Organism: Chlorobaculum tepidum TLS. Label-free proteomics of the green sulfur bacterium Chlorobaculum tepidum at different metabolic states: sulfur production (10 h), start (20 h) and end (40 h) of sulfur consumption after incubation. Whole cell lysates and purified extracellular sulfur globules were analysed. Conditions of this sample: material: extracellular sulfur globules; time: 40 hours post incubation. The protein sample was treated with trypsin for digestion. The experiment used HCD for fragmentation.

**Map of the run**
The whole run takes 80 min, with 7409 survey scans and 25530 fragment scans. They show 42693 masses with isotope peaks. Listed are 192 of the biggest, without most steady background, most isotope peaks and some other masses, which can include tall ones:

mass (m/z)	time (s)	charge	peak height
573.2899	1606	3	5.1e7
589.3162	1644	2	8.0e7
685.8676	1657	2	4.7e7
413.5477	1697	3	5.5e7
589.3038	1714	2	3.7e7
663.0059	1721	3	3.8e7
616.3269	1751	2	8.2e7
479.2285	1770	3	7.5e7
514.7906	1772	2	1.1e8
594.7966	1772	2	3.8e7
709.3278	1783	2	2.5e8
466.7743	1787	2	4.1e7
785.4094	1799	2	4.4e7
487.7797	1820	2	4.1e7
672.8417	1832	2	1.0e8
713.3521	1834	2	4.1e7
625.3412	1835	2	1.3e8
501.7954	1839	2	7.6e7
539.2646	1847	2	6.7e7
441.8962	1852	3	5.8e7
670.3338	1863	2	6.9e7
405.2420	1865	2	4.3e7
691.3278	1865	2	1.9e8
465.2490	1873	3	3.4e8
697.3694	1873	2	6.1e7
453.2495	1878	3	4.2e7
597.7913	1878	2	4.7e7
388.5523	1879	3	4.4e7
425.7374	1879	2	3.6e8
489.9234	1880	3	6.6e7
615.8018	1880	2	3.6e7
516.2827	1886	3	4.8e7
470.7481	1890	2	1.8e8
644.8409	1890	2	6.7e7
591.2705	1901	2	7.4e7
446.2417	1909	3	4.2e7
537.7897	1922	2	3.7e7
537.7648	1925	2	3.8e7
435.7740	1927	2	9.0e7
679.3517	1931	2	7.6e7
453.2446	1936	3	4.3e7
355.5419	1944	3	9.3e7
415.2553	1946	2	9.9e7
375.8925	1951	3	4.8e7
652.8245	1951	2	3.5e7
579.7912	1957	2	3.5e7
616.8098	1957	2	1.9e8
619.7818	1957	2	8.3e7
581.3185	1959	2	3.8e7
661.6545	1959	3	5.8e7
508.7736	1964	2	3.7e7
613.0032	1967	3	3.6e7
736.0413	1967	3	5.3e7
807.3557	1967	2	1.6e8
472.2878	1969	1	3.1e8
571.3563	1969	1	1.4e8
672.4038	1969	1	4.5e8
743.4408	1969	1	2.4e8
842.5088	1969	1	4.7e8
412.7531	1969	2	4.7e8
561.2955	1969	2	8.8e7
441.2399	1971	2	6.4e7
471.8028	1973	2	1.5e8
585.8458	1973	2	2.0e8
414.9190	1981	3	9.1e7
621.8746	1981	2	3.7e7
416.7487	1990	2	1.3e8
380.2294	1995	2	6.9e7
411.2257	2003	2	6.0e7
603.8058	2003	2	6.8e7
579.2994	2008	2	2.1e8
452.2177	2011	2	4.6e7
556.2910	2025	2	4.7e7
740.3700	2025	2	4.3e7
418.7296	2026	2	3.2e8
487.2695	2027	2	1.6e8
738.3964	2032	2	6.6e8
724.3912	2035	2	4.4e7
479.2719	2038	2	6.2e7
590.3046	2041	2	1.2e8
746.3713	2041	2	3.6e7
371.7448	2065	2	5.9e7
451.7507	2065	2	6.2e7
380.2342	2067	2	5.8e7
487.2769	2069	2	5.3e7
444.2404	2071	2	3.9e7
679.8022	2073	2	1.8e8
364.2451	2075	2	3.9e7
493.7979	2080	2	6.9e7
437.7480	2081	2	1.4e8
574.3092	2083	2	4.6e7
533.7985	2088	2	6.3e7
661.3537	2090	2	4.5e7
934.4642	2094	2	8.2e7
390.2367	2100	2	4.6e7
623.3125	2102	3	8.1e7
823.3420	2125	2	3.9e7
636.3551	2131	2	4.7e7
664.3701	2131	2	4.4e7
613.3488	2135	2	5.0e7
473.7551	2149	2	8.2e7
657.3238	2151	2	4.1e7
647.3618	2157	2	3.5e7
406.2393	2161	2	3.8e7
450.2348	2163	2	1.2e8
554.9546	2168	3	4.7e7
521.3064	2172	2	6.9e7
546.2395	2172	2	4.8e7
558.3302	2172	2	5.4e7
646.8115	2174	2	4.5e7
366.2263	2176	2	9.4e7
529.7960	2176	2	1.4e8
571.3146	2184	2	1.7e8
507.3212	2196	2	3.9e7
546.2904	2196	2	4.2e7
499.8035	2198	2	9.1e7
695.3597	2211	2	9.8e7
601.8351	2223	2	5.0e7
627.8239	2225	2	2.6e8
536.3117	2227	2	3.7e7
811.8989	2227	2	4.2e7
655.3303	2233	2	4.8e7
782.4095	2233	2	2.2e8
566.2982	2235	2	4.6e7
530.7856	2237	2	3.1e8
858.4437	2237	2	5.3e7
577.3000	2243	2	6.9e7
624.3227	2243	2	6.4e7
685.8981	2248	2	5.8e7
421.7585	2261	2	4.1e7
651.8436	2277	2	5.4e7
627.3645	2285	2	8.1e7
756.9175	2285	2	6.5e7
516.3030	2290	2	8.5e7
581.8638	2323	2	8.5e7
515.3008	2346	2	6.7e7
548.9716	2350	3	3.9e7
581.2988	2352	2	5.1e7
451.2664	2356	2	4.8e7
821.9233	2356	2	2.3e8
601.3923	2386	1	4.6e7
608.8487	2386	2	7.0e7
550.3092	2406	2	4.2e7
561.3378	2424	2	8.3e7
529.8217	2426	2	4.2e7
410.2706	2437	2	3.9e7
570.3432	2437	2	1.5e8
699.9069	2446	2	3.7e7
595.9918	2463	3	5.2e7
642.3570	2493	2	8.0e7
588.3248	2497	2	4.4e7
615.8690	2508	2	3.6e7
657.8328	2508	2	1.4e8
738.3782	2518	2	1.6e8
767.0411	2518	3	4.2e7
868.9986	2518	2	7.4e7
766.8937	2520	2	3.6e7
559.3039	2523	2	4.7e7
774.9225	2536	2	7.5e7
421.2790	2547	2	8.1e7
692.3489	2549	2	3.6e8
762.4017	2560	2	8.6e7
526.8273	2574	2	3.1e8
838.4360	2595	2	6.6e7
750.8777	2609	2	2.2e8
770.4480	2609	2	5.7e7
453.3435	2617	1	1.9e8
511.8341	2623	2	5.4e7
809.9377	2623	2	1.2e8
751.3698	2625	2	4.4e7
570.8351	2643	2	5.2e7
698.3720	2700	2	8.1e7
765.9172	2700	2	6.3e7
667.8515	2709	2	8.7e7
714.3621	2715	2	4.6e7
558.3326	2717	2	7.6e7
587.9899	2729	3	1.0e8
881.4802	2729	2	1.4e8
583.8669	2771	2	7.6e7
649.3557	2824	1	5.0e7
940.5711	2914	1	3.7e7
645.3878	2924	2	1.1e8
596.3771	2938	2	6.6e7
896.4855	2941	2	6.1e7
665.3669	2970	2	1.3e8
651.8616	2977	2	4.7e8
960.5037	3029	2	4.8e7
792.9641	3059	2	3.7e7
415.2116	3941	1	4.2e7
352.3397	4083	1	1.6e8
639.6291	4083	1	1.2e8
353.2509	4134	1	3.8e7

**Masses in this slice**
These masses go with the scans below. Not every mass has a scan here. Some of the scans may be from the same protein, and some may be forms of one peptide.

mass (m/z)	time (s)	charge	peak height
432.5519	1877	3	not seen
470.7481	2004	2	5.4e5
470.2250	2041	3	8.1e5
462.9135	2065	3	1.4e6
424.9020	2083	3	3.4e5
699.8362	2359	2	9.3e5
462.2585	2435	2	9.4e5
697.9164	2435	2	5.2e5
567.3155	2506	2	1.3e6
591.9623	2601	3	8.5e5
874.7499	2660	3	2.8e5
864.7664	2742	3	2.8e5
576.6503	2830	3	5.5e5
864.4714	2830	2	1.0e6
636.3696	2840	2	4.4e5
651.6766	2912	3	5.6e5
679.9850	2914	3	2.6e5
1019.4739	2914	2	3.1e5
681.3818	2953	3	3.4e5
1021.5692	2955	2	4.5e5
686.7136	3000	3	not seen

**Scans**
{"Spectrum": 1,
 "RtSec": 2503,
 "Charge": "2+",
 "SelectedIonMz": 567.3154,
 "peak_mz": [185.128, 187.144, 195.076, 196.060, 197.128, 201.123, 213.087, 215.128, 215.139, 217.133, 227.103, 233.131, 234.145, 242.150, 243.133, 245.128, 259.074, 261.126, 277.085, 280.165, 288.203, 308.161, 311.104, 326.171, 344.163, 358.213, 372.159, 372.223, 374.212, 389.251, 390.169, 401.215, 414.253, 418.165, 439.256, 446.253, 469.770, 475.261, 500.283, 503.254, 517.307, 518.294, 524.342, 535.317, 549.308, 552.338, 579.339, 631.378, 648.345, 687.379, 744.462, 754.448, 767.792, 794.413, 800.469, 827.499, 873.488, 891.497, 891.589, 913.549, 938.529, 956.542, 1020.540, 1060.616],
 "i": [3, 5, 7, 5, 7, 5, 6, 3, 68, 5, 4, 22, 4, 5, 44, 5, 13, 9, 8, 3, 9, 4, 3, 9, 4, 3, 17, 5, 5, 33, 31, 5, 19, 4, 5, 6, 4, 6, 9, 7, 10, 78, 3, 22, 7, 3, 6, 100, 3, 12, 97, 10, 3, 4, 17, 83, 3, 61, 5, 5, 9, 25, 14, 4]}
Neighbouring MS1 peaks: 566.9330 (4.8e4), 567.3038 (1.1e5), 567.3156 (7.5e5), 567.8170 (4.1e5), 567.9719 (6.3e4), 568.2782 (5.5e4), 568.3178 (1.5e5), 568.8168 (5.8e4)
Proposed peptides: {"LEM(+15.99)LLETLR": "confident"}
Marked peaks: {"y2": 288.203, "y3": 389.251, "y4": 518.294, "y5": 631.378, "y6": 744.462, "y7": 891.497, "y7++": 446.253, "y8": 1020.540, "b2": 243.133, "b3": 390.169, "b4": 503.254, "y3-NH3": 372.223, "y4-H2O": 500.283, "y7-CH4SO": 827.499, "y7-H2O": 873.488, "y7-CH4SO++": 414.253, "y8-CH4SO": 956.542, "b3-CH4SO": 326.171, "b3-H2O": 372.159, "b4-CH4SO": 439.256, "b5-CH4SO": 552.338, "a2": 215.139, "a4": 475.261, "precursor-CH4SO++": 535.317, "int. M(+15.99)L-CO": 233.131, "int. EM(+15.99)-H2O": 259.074, "int. M(+15.99)L": 261.126, "int. EM(+15.99)": 277.085, "int. M(+15.99)LL": 374.212}

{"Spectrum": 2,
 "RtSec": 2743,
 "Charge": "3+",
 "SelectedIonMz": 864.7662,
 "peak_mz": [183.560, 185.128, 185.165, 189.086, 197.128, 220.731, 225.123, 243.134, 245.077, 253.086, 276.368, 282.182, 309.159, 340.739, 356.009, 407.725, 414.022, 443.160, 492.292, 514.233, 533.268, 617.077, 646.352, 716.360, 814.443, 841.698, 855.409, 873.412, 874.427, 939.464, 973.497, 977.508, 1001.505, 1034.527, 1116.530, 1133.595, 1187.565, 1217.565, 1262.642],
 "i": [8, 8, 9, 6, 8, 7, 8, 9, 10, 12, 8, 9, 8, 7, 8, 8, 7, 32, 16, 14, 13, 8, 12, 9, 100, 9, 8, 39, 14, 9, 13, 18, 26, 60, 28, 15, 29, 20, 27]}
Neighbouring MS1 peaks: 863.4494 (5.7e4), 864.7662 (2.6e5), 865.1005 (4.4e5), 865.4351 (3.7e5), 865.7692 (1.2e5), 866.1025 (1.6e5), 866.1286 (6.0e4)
Proposed peptides: {"IAAM(+15.99)LAETGVDEIEVGYPAISAAER": "confident"}
Marked peaks: {"y5": 533.268, "y6": 646.352, "y8": 814.443, "y8++": 407.725, "y9": 977.508, "y10": 1034.527, "y11": 1133.595, "y12": 1262.642, "b2": 185.128, "b7": 716.360, "b9": 874.427, "b10": 973.497, "b12": 1217.565, "int. EI-H2O": 225.123, "int. EI": 243.134, "int. DE": 245.077, "int. PAI": 282.182}

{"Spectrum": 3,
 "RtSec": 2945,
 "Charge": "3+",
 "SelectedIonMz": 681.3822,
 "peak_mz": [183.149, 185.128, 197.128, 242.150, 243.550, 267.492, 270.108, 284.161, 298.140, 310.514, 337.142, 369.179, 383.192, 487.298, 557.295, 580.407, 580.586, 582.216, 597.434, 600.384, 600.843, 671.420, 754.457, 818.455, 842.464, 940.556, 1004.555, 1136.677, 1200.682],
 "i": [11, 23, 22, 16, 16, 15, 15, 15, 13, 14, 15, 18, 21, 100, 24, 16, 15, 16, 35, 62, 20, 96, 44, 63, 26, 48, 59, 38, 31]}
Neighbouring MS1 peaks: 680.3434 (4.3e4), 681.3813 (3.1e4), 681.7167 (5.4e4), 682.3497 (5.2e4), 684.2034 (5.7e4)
Proposed peptides: {"IADTVGIATPVSVM(+15.99)ALGAALR": "probable"}
Marked peaks: {"y5": 487.298, "y6": 600.384, "y7": 671.420, "y8": 818.455, "y10": 1004.555, "y12": 1200.682, "y12++": 600.843, "b2": 185.128, "b6": 557.295, "b9": 842.464, "y8-CH4SO": 754.457, "y10-CH4SO": 940.556, "y12-CH4SO": 1136.677, "b4-H2O": 383.192, "int. PV": 197.128, "int. GIA": 242.150, "int. PVS": 284.161}

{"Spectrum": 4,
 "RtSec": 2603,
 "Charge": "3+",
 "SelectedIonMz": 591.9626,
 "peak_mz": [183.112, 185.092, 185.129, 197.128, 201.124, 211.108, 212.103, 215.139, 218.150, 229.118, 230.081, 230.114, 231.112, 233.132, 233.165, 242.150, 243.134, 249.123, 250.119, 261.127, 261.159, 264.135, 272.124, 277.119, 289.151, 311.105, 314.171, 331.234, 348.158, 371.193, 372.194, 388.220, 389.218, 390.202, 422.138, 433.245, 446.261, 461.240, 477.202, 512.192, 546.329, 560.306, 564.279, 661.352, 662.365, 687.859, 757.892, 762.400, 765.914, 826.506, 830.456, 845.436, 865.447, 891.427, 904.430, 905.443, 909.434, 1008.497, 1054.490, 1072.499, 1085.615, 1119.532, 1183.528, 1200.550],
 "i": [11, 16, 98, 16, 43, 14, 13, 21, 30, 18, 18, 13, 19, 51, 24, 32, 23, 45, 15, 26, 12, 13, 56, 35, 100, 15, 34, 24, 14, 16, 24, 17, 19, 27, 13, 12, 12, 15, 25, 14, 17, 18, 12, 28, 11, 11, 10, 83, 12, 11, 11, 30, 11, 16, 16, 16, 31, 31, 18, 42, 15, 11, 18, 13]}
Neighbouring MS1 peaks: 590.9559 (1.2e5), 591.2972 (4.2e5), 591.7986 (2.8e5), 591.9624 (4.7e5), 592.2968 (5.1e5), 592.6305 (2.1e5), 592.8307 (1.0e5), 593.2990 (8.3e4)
Proposed peptides: {"ALEFLQYM(+15.99)TTNDLAK": "confident"}
Marked peaks: {"y2": 218.150, "y3": 331.234, "y4": 446.261, "y5": 560.306, "y6": 661.352, "y7": 762.400, "y8": 909.434, "y9": 1072.499, "y10": 1200.550, "b2": 185.129, "b3": 314.171, "b4": 461.240, "b7": 865.447, "y2-NH3": 201.124, "y8-CH4SO": 845.436, "y8-H2O": 891.427, "y9-CH4SO": 1008.497, "y9-H2O": 1054.490, "y10-NH3": 1183.528, "a4": 433.245, "int. LEF-H2O": 372.194, "int. FLQ": 389.218, "int. LEF": 390.202}

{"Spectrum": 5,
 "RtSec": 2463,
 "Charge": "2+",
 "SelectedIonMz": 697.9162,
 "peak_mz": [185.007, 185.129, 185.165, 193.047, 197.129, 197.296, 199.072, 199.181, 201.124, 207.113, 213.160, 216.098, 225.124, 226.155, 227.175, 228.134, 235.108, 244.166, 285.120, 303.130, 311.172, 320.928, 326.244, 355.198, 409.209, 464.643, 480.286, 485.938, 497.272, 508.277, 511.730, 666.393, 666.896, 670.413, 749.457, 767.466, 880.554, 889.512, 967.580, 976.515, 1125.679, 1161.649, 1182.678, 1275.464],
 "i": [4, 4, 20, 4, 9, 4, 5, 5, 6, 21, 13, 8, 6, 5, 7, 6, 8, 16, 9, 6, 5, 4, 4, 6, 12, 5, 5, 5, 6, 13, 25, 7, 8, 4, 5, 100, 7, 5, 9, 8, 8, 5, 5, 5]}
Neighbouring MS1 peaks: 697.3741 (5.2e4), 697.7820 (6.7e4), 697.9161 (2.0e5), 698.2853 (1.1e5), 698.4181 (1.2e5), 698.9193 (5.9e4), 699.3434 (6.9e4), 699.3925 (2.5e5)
Proposed peptides: {"VLSQSIPPDVVLK": "probable"}
Marked peaks: {"y6": 670.413, "y7": 767.466, "y8": 880.554, "y9": 967.580, "y11": 1182.678, "b2": 213.160, "y7-H2O": 749.457, "b5-H2O": 497.272, "a2": 185.165, "int. SQS-H2O": 285.120, "int. SQS": 303.130, "int. PPDV": 409.209, "int. PPDVV": 508.277}

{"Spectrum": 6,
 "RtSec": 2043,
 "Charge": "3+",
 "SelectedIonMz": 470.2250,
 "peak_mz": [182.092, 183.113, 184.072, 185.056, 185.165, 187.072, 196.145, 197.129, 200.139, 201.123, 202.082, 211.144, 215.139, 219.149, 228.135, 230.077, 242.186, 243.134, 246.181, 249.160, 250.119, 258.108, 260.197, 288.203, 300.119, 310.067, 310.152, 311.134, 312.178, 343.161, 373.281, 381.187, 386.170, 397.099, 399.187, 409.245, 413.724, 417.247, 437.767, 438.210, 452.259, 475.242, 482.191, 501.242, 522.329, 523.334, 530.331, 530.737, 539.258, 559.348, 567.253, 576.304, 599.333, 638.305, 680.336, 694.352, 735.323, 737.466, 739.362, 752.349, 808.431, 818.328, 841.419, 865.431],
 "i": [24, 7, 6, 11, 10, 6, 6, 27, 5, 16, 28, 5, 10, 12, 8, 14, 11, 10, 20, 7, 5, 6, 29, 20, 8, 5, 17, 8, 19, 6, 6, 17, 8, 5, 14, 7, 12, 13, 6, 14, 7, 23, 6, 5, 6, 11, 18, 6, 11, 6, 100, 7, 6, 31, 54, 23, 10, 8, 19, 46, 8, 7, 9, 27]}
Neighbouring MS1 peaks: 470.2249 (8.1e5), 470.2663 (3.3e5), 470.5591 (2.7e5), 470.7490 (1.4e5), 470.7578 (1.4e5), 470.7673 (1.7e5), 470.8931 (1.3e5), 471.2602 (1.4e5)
Proposed peptides: {"SNNDLLNYYHR": "confident"}
Marked peaks: {"y2": 312.178, "y3": 475.242, "y4": 638.305, "y5": 752.349, "y6": 865.431, "b2": 202.082, "y5-NH3": 735.323, "b2-H2O": 184.072, "b2-NH3": 185.056, "int. NDL": 343.161}

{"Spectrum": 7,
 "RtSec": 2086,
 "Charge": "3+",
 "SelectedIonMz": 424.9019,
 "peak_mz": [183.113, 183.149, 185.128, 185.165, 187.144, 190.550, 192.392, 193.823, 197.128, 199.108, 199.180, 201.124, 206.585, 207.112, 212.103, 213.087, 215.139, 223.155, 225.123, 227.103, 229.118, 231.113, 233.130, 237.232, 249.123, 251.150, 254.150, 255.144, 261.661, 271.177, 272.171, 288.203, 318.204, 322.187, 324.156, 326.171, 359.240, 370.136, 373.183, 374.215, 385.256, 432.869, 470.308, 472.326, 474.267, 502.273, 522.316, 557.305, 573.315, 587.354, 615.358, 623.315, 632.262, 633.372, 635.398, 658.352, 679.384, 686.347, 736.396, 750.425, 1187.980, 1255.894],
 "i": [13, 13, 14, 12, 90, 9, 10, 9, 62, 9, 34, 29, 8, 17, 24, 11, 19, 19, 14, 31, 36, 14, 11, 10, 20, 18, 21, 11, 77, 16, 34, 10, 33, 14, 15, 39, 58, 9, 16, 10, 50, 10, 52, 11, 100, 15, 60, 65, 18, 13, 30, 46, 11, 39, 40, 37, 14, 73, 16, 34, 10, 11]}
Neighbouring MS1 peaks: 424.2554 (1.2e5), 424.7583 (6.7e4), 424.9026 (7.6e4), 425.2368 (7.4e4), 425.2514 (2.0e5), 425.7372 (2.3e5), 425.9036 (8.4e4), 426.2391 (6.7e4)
Proposed peptides: {"ALRTDEIDALR": "confident"}
Marked peaks: {"y2": 288.203, "y3": 359.240, "y4": 474.267, "y5": 587.354, "b2": 185.128, "b5": 557.305, "b6": 686.347, "y2-NH3": 271.177, "a6": 658.352, "int. RTD": 373.183}

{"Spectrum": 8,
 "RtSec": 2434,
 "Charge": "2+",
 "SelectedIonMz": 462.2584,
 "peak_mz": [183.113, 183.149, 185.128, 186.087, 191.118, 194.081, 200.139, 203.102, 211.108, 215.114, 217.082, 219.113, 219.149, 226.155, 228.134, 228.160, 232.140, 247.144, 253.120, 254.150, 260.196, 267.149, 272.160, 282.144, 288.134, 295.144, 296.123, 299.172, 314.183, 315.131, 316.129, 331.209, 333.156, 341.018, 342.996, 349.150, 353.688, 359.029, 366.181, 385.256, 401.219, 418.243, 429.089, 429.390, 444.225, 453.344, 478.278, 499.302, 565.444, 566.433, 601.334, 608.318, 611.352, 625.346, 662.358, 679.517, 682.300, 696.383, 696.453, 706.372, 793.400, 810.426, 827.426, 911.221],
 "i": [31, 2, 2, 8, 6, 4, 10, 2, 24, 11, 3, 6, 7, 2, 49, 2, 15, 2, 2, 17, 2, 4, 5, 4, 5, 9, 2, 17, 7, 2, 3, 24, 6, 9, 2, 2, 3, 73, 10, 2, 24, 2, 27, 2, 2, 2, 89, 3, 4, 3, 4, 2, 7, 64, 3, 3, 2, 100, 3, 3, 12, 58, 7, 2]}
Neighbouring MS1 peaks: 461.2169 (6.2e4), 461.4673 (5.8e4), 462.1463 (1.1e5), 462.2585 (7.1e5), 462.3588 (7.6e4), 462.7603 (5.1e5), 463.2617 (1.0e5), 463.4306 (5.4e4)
Proposed peptides: {"LNAFFVGR": "confident"}
Marked peaks: {"y2": 232.140, "y3": 331.209, "y4": 478.278, "y5": 625.346, "y6": 696.383, "y7": 810.426, "b2": 228.134, "b3": 299.172, "y2-NH3": 215.114, "y3-NH3": 314.183, "y5-NH3": 608.318, "y7-NH3": 793.400, "b2-NH3": 211.108, "b3-NH3": 282.144, "a2": 200.139, "int. NA": 186.087, "int. AF-CO": 191.118, "int. AF": 219.113, "int. FV-CO": 219.149, "int. FV": 247.144, "int. FF-CO": 267.149, "int. FF": 295.144, "int. NAF": 333.156, "int. AFF": 366.181}

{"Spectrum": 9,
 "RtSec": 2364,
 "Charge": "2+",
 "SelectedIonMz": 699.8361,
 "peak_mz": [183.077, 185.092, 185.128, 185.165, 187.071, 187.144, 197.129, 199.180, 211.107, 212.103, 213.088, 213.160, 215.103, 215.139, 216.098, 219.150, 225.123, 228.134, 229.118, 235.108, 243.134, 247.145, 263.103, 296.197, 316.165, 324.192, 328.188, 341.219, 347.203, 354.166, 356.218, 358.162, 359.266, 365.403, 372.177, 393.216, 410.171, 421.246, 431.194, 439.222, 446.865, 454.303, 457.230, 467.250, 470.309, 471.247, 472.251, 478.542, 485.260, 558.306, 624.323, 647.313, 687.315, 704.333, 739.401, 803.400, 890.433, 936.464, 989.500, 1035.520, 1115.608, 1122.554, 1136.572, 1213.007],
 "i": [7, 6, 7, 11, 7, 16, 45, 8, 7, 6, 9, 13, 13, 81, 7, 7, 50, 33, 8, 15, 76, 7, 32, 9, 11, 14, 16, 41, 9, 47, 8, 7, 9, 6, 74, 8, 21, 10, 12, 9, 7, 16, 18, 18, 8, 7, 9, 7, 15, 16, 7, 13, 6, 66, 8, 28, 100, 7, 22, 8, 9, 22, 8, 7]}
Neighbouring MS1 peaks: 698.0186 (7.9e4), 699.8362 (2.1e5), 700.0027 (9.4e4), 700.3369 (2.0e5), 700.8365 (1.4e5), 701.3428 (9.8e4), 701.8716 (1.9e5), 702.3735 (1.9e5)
Proposed peptides: {"FDFVSVGGQDATR": "confident"}
Marked peaks: {"y3": 347.203, "y6": 647.313, "y7": 704.333, "y8": 803.400, "y9": 890.433, "y10": 989.500, "y11": 1136.572, "b2": 263.103, "b3": 410.171, "a2": 235.108}

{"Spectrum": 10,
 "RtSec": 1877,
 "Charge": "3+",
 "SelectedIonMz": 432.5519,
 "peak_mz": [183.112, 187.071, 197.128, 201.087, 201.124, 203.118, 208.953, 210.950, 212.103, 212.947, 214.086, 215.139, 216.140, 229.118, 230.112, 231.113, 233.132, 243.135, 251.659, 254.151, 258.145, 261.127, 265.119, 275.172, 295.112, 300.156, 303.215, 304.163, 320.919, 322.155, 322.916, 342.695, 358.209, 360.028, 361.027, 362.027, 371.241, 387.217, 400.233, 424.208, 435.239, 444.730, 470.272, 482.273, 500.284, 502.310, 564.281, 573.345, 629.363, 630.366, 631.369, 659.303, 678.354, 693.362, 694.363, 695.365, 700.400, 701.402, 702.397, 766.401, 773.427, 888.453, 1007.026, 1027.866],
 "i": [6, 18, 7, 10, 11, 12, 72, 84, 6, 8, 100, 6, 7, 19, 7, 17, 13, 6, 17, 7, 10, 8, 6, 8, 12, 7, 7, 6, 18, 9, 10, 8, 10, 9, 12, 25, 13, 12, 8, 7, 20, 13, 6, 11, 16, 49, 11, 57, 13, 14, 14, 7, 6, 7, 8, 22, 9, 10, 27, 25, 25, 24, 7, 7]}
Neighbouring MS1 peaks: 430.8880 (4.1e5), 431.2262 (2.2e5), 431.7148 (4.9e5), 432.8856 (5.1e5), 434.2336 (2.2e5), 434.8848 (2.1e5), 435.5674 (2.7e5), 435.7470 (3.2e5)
Proposed peptides: {"FM(+15.99)LDAEAAGAKR": "confident"}
Marked peaks: {"y2": 303.215, "y4++": 216.140, "y5": 502.310, "y5++": 251.659, "y6": 573.345, "y8": 773.427, "y8++": 387.217, "y9": 888.453, "y9++": 444.730, "b2": 295.112, "y7-H2O++": 342.695, "b2-CH4SO": 231.113, "b6-CH4SO": 659.303, "int. LDA": 300.156}

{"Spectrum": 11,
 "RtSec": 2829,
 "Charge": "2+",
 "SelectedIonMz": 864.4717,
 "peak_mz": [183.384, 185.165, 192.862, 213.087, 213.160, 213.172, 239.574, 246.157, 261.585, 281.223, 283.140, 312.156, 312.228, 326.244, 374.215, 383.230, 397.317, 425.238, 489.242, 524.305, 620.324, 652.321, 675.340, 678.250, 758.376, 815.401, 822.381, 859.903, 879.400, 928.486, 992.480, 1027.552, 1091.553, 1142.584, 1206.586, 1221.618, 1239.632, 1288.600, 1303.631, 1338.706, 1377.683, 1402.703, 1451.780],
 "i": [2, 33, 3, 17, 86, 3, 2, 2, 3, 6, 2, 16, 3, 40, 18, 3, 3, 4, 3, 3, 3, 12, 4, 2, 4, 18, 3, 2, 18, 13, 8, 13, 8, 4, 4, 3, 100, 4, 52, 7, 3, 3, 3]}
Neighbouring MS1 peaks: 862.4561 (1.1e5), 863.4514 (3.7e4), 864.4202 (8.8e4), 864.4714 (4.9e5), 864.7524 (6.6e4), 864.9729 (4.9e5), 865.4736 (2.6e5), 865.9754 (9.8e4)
Proposed peptides: {"LVIVPDVLGM(+15.99)SVDQAR": "confident"}
Marked peaks: {"y2": 246.157, "y3": 374.215, "y4": 489.242, "y6": 675.340, "y7": 822.381, "y8": 879.400, "y9": 992.480, "y10": 1091.553, "y11": 1206.586, "y12": 1303.631, "y12++": 652.321, "y13": 1402.703, "b2": 213.160, "b3": 326.244, "y7-CH4SO": 758.376, "y8-CH4SO": 815.401, "y9-CH4SO": 928.486, "y10-CH4SO": 1027.552, "y11-CH4SO": 1142.584, "y12-CH4SO": 1239.632, "y12-CH4SO++": 620.324, "y13-CH4SO": 1338.706, "y14-CH4SO": 1451.780, "a2": 185.165, "int. PD": 213.087, "int. VPD": 312.156, "int. VIV": 312.228, "int. IVPD": 425.238}

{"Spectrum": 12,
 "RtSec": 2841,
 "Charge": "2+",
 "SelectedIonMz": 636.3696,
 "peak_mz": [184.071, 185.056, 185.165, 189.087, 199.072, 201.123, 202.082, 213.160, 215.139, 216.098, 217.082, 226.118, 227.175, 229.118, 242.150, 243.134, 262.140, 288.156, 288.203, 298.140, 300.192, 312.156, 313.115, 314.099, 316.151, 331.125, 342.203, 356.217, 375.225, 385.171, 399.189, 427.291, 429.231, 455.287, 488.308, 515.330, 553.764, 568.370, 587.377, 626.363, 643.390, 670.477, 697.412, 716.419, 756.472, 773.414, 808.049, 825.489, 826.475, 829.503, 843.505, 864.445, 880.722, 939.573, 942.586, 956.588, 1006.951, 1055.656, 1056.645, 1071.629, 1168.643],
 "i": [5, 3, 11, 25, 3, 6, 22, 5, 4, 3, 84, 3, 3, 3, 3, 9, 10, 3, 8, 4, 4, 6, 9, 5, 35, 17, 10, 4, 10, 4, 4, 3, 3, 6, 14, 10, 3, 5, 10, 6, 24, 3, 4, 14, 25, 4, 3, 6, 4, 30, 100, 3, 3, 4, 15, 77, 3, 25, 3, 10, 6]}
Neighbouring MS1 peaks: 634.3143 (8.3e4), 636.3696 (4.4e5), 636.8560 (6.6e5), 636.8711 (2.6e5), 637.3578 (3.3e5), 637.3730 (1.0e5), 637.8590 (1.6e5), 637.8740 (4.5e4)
Proposed peptides: {"SEVLSLQNILR": "confident"}
Marked peaks: {"y2": 288.203, "y4": 515.330, "y5": 643.390, "y6": 756.472, "y7": 843.505, "y8": 956.588, "y9": 1055.656, "b2": 217.082, "b3": 316.151, "b4": 429.231, "y5-NH3": 626.363, "y7-H2O": 825.489, "y7-NH3": 826.475, "b2-H2O": 199.072, "b3-H2O": 298.140, "a2": 189.087, "a3": 288.156, "int. VL-CO": 185.165, "int. LS": 201.123, "int. VL": 213.160, "int. IL": 227.175, "int. EV": 229.118, "int. LQ": 242.150, "int. VLS": 300.192, "int. EVL": 342.203}
Probably co-isolated: NSEILEVLIDK/2 at m/z 636.86, with b2 202.082, y2 262.140, b3 331.125, y3 375.225, y4 488.308, y5 587.377, y6 716.419, y7 829.503, y8 942.586, y9 1071.629

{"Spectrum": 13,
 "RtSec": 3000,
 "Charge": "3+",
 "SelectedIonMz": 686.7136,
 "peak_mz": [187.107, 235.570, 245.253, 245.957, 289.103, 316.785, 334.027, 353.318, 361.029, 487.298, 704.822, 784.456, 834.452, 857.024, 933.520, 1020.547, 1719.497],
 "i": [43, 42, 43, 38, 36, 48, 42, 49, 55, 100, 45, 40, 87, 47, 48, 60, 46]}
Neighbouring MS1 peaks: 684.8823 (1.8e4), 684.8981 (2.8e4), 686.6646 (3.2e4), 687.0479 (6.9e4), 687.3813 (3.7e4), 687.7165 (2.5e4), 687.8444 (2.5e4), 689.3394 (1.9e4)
Proposed peptides: {"IADTVGIATPVSVM(+31.99)ALGAALR": "possible"}
Marked peaks: {"y5": 487.298, "y8": 834.452, "y9": 933.520, "y10": 1020.547}

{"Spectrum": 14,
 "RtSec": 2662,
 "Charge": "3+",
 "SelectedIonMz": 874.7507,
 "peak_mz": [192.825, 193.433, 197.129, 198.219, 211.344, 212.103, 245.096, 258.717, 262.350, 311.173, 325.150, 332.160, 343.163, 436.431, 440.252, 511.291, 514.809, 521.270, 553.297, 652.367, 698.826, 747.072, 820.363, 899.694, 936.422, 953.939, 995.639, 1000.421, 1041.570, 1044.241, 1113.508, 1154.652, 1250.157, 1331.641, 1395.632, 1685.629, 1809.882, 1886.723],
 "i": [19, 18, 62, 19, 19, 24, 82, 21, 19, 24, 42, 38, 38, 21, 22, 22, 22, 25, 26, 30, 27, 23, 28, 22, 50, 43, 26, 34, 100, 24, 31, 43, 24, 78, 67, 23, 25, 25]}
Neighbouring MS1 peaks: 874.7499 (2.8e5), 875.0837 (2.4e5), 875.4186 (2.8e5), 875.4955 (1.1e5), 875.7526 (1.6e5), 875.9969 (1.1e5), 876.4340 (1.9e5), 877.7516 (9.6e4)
Proposed peptides: no reliable match

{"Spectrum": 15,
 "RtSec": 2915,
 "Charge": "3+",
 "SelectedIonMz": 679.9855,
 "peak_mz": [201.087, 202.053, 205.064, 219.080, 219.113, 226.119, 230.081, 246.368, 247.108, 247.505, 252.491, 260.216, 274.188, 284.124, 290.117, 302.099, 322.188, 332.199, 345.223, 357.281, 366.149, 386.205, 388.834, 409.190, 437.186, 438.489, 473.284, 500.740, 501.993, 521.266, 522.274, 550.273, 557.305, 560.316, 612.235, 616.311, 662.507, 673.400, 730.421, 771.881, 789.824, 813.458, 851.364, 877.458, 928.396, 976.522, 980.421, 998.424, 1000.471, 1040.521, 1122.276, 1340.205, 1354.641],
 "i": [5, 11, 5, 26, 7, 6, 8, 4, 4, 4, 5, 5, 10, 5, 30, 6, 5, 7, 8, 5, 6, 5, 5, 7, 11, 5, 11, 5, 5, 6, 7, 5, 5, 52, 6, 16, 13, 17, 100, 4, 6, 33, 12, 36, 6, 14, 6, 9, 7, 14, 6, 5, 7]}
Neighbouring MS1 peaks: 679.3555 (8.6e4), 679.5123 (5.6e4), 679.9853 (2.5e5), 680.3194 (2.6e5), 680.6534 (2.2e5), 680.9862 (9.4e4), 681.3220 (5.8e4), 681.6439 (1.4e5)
Proposed peptides: {"AM(+15.99)AFLADDFYM(+15.99)GLSQAVR": "confident"}
Marked peaks: {"y2": 274.188, "y3": 345.223, "y4": 473.284, "y5": 560.316, "y6": 673.400, "y7": 730.421, "y8": 877.458, "y9": 1040.521, "b2": 219.080, "b3": 290.117, "b4": 437.186, "b5": 550.273, "b8": 851.364, "b9": 998.424, "y8-CH4SO": 813.458, "y9-CH4SO": 976.522, "b3-CH4SO": 226.119, "b6-CH4SO": 557.305, "b9-H2O": 980.421, "a4": 409.190, "a5": 522.274, "int. M(+15.99)G": 205.064, "int. AF": 219.113, "int. ADD": 302.099, "int. AFL": 332.199, "int. M(+15.99)AF": 366.149, "int. GLSQ": 386.205}

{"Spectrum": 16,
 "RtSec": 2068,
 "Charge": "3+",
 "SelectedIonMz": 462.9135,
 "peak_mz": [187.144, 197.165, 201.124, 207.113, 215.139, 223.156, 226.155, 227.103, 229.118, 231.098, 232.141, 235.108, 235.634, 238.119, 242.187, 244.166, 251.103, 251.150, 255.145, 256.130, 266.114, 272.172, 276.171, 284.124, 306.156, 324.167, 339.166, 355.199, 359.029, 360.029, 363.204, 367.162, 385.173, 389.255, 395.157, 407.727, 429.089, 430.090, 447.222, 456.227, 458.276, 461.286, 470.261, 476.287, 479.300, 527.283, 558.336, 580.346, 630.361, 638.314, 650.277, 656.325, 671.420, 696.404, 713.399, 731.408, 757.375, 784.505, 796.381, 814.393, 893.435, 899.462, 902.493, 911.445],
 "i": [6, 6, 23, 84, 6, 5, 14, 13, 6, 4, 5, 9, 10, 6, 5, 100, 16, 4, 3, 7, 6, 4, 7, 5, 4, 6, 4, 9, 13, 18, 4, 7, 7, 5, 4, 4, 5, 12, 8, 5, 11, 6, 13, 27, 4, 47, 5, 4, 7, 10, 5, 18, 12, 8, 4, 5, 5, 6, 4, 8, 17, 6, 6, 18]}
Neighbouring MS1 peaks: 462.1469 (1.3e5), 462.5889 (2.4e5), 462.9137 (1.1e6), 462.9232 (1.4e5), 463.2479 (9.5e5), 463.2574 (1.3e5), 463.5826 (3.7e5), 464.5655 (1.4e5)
Proposed peptides: {"SFKLPGTEGPEPK": "confident"}
Marked peaks: {"y2": 244.166, "y4": 470.261, "y4++": 235.634, "y5": 527.283, "y6": 656.325, "y7": 757.375, "y8": 814.393, "y9": 911.445, "y9++": 456.227, "b2": 235.108, "b3": 363.204, "b4": 476.287, "b6": 630.361, "b7": 731.408, "y2-H2O": 226.155, "y3-H2O": 355.199, "y6-H2O": 638.314, "y8-H2O": 796.381, "y9-H2O": 893.435, "y9-H2O++": 447.222, "b4-H2O": 458.276, "b7-H2O": 713.399, "b9-H2O": 899.462, "a2": 207.113, "int. PE": 227.103, "int. TE": 231.098, "int. PGT-H2O": 238.119, "int. KL": 242.187, "int. PGT": 256.130, "int. EGP-H2O": 266.114, "int. FK": 276.171, "int. EGP": 284.124, "int. PGTE": 385.173, "int. FKL": 389.255}

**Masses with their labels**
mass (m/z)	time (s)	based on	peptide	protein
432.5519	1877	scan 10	FM(+15.99)LDAEAAGAKR	nifV
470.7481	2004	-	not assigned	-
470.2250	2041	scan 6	SNNDLLNYYHR	bchU
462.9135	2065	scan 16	SFKLPGTEGPEPK	Uncharacterized protein (Q8KEF8)
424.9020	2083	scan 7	ALRTDEIDALR	nifV
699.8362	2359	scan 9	FDFVSVGGQDATR	nifV
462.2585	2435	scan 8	LNAFFVGR	cat2
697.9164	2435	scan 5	VLSQSIPPDVVLK	PASTA domain-containing protein (Q8KD50)
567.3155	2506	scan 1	LEM(+15.99)LLETLR	bchU
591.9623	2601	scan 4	ALEFLQYM(+15.99)TTNDLAK	gcvT
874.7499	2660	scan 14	not assigned	-
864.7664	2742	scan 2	IAAM(+15.99)LAETGVDEIEVGYPAISAAER	nifV
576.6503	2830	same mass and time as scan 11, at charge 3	LVIVPDVLGM(+15.99)SVDQAR	PASTA domain-containing protein (Q8KD50)
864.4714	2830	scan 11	LVIVPDVLGM(+15.99)SVDQAR	PASTA domain-containing protein (Q8KD50)
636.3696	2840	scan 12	SEVLSLQNILR	Uncharacterized protein (Q8KEF8)
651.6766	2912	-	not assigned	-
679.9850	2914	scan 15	AM(+15.99)AFLADDFYM(+15.99)GLSQAVR	bchU
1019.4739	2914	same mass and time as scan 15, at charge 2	AM(+15.99)AFLADDFYM(+15.99)GLSQAVR	bchU
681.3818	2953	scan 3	IADTVGIATPVSVM(+15.99)ALGAALR	nifV
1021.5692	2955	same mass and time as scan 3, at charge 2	IADTVGIATPVSVM(+15.99)ALGAALR	nifV
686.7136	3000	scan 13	IADTVGIATPVSVM(+31.99)ALGAALR (only a guess)	nifV, if the peptide is right

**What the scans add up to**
- Scans 1, 6 and 15: 3 peptides of Bacteriochlorophyllide d C-20 methyltransferase (bchU, Q8KGE0). These scans cover residues 2-12, 60-68 and 107-124 of its 338 residues.
- Scans 2, 3, 7, 9 and 10: 5 peptides of Homocitrate synthase (nifV, Q8KC96). These scans cover residues 31-55, 128-140, 149-160, 163-183 and 358-368 of its 376 residues. Scan 13 may belong here too.
- Scans 5 and 11: 2 peptides of PASTA domain-containing protein (CT1205, Q8KD50). These scans cover residues 161-173 and 194-209 of its 261 residues.
- Scans 12 and 16: 2 peptides of Uncharacterized protein (CT0731, Q8KEF8). These scans cover residues 45-68 of its 107 residues.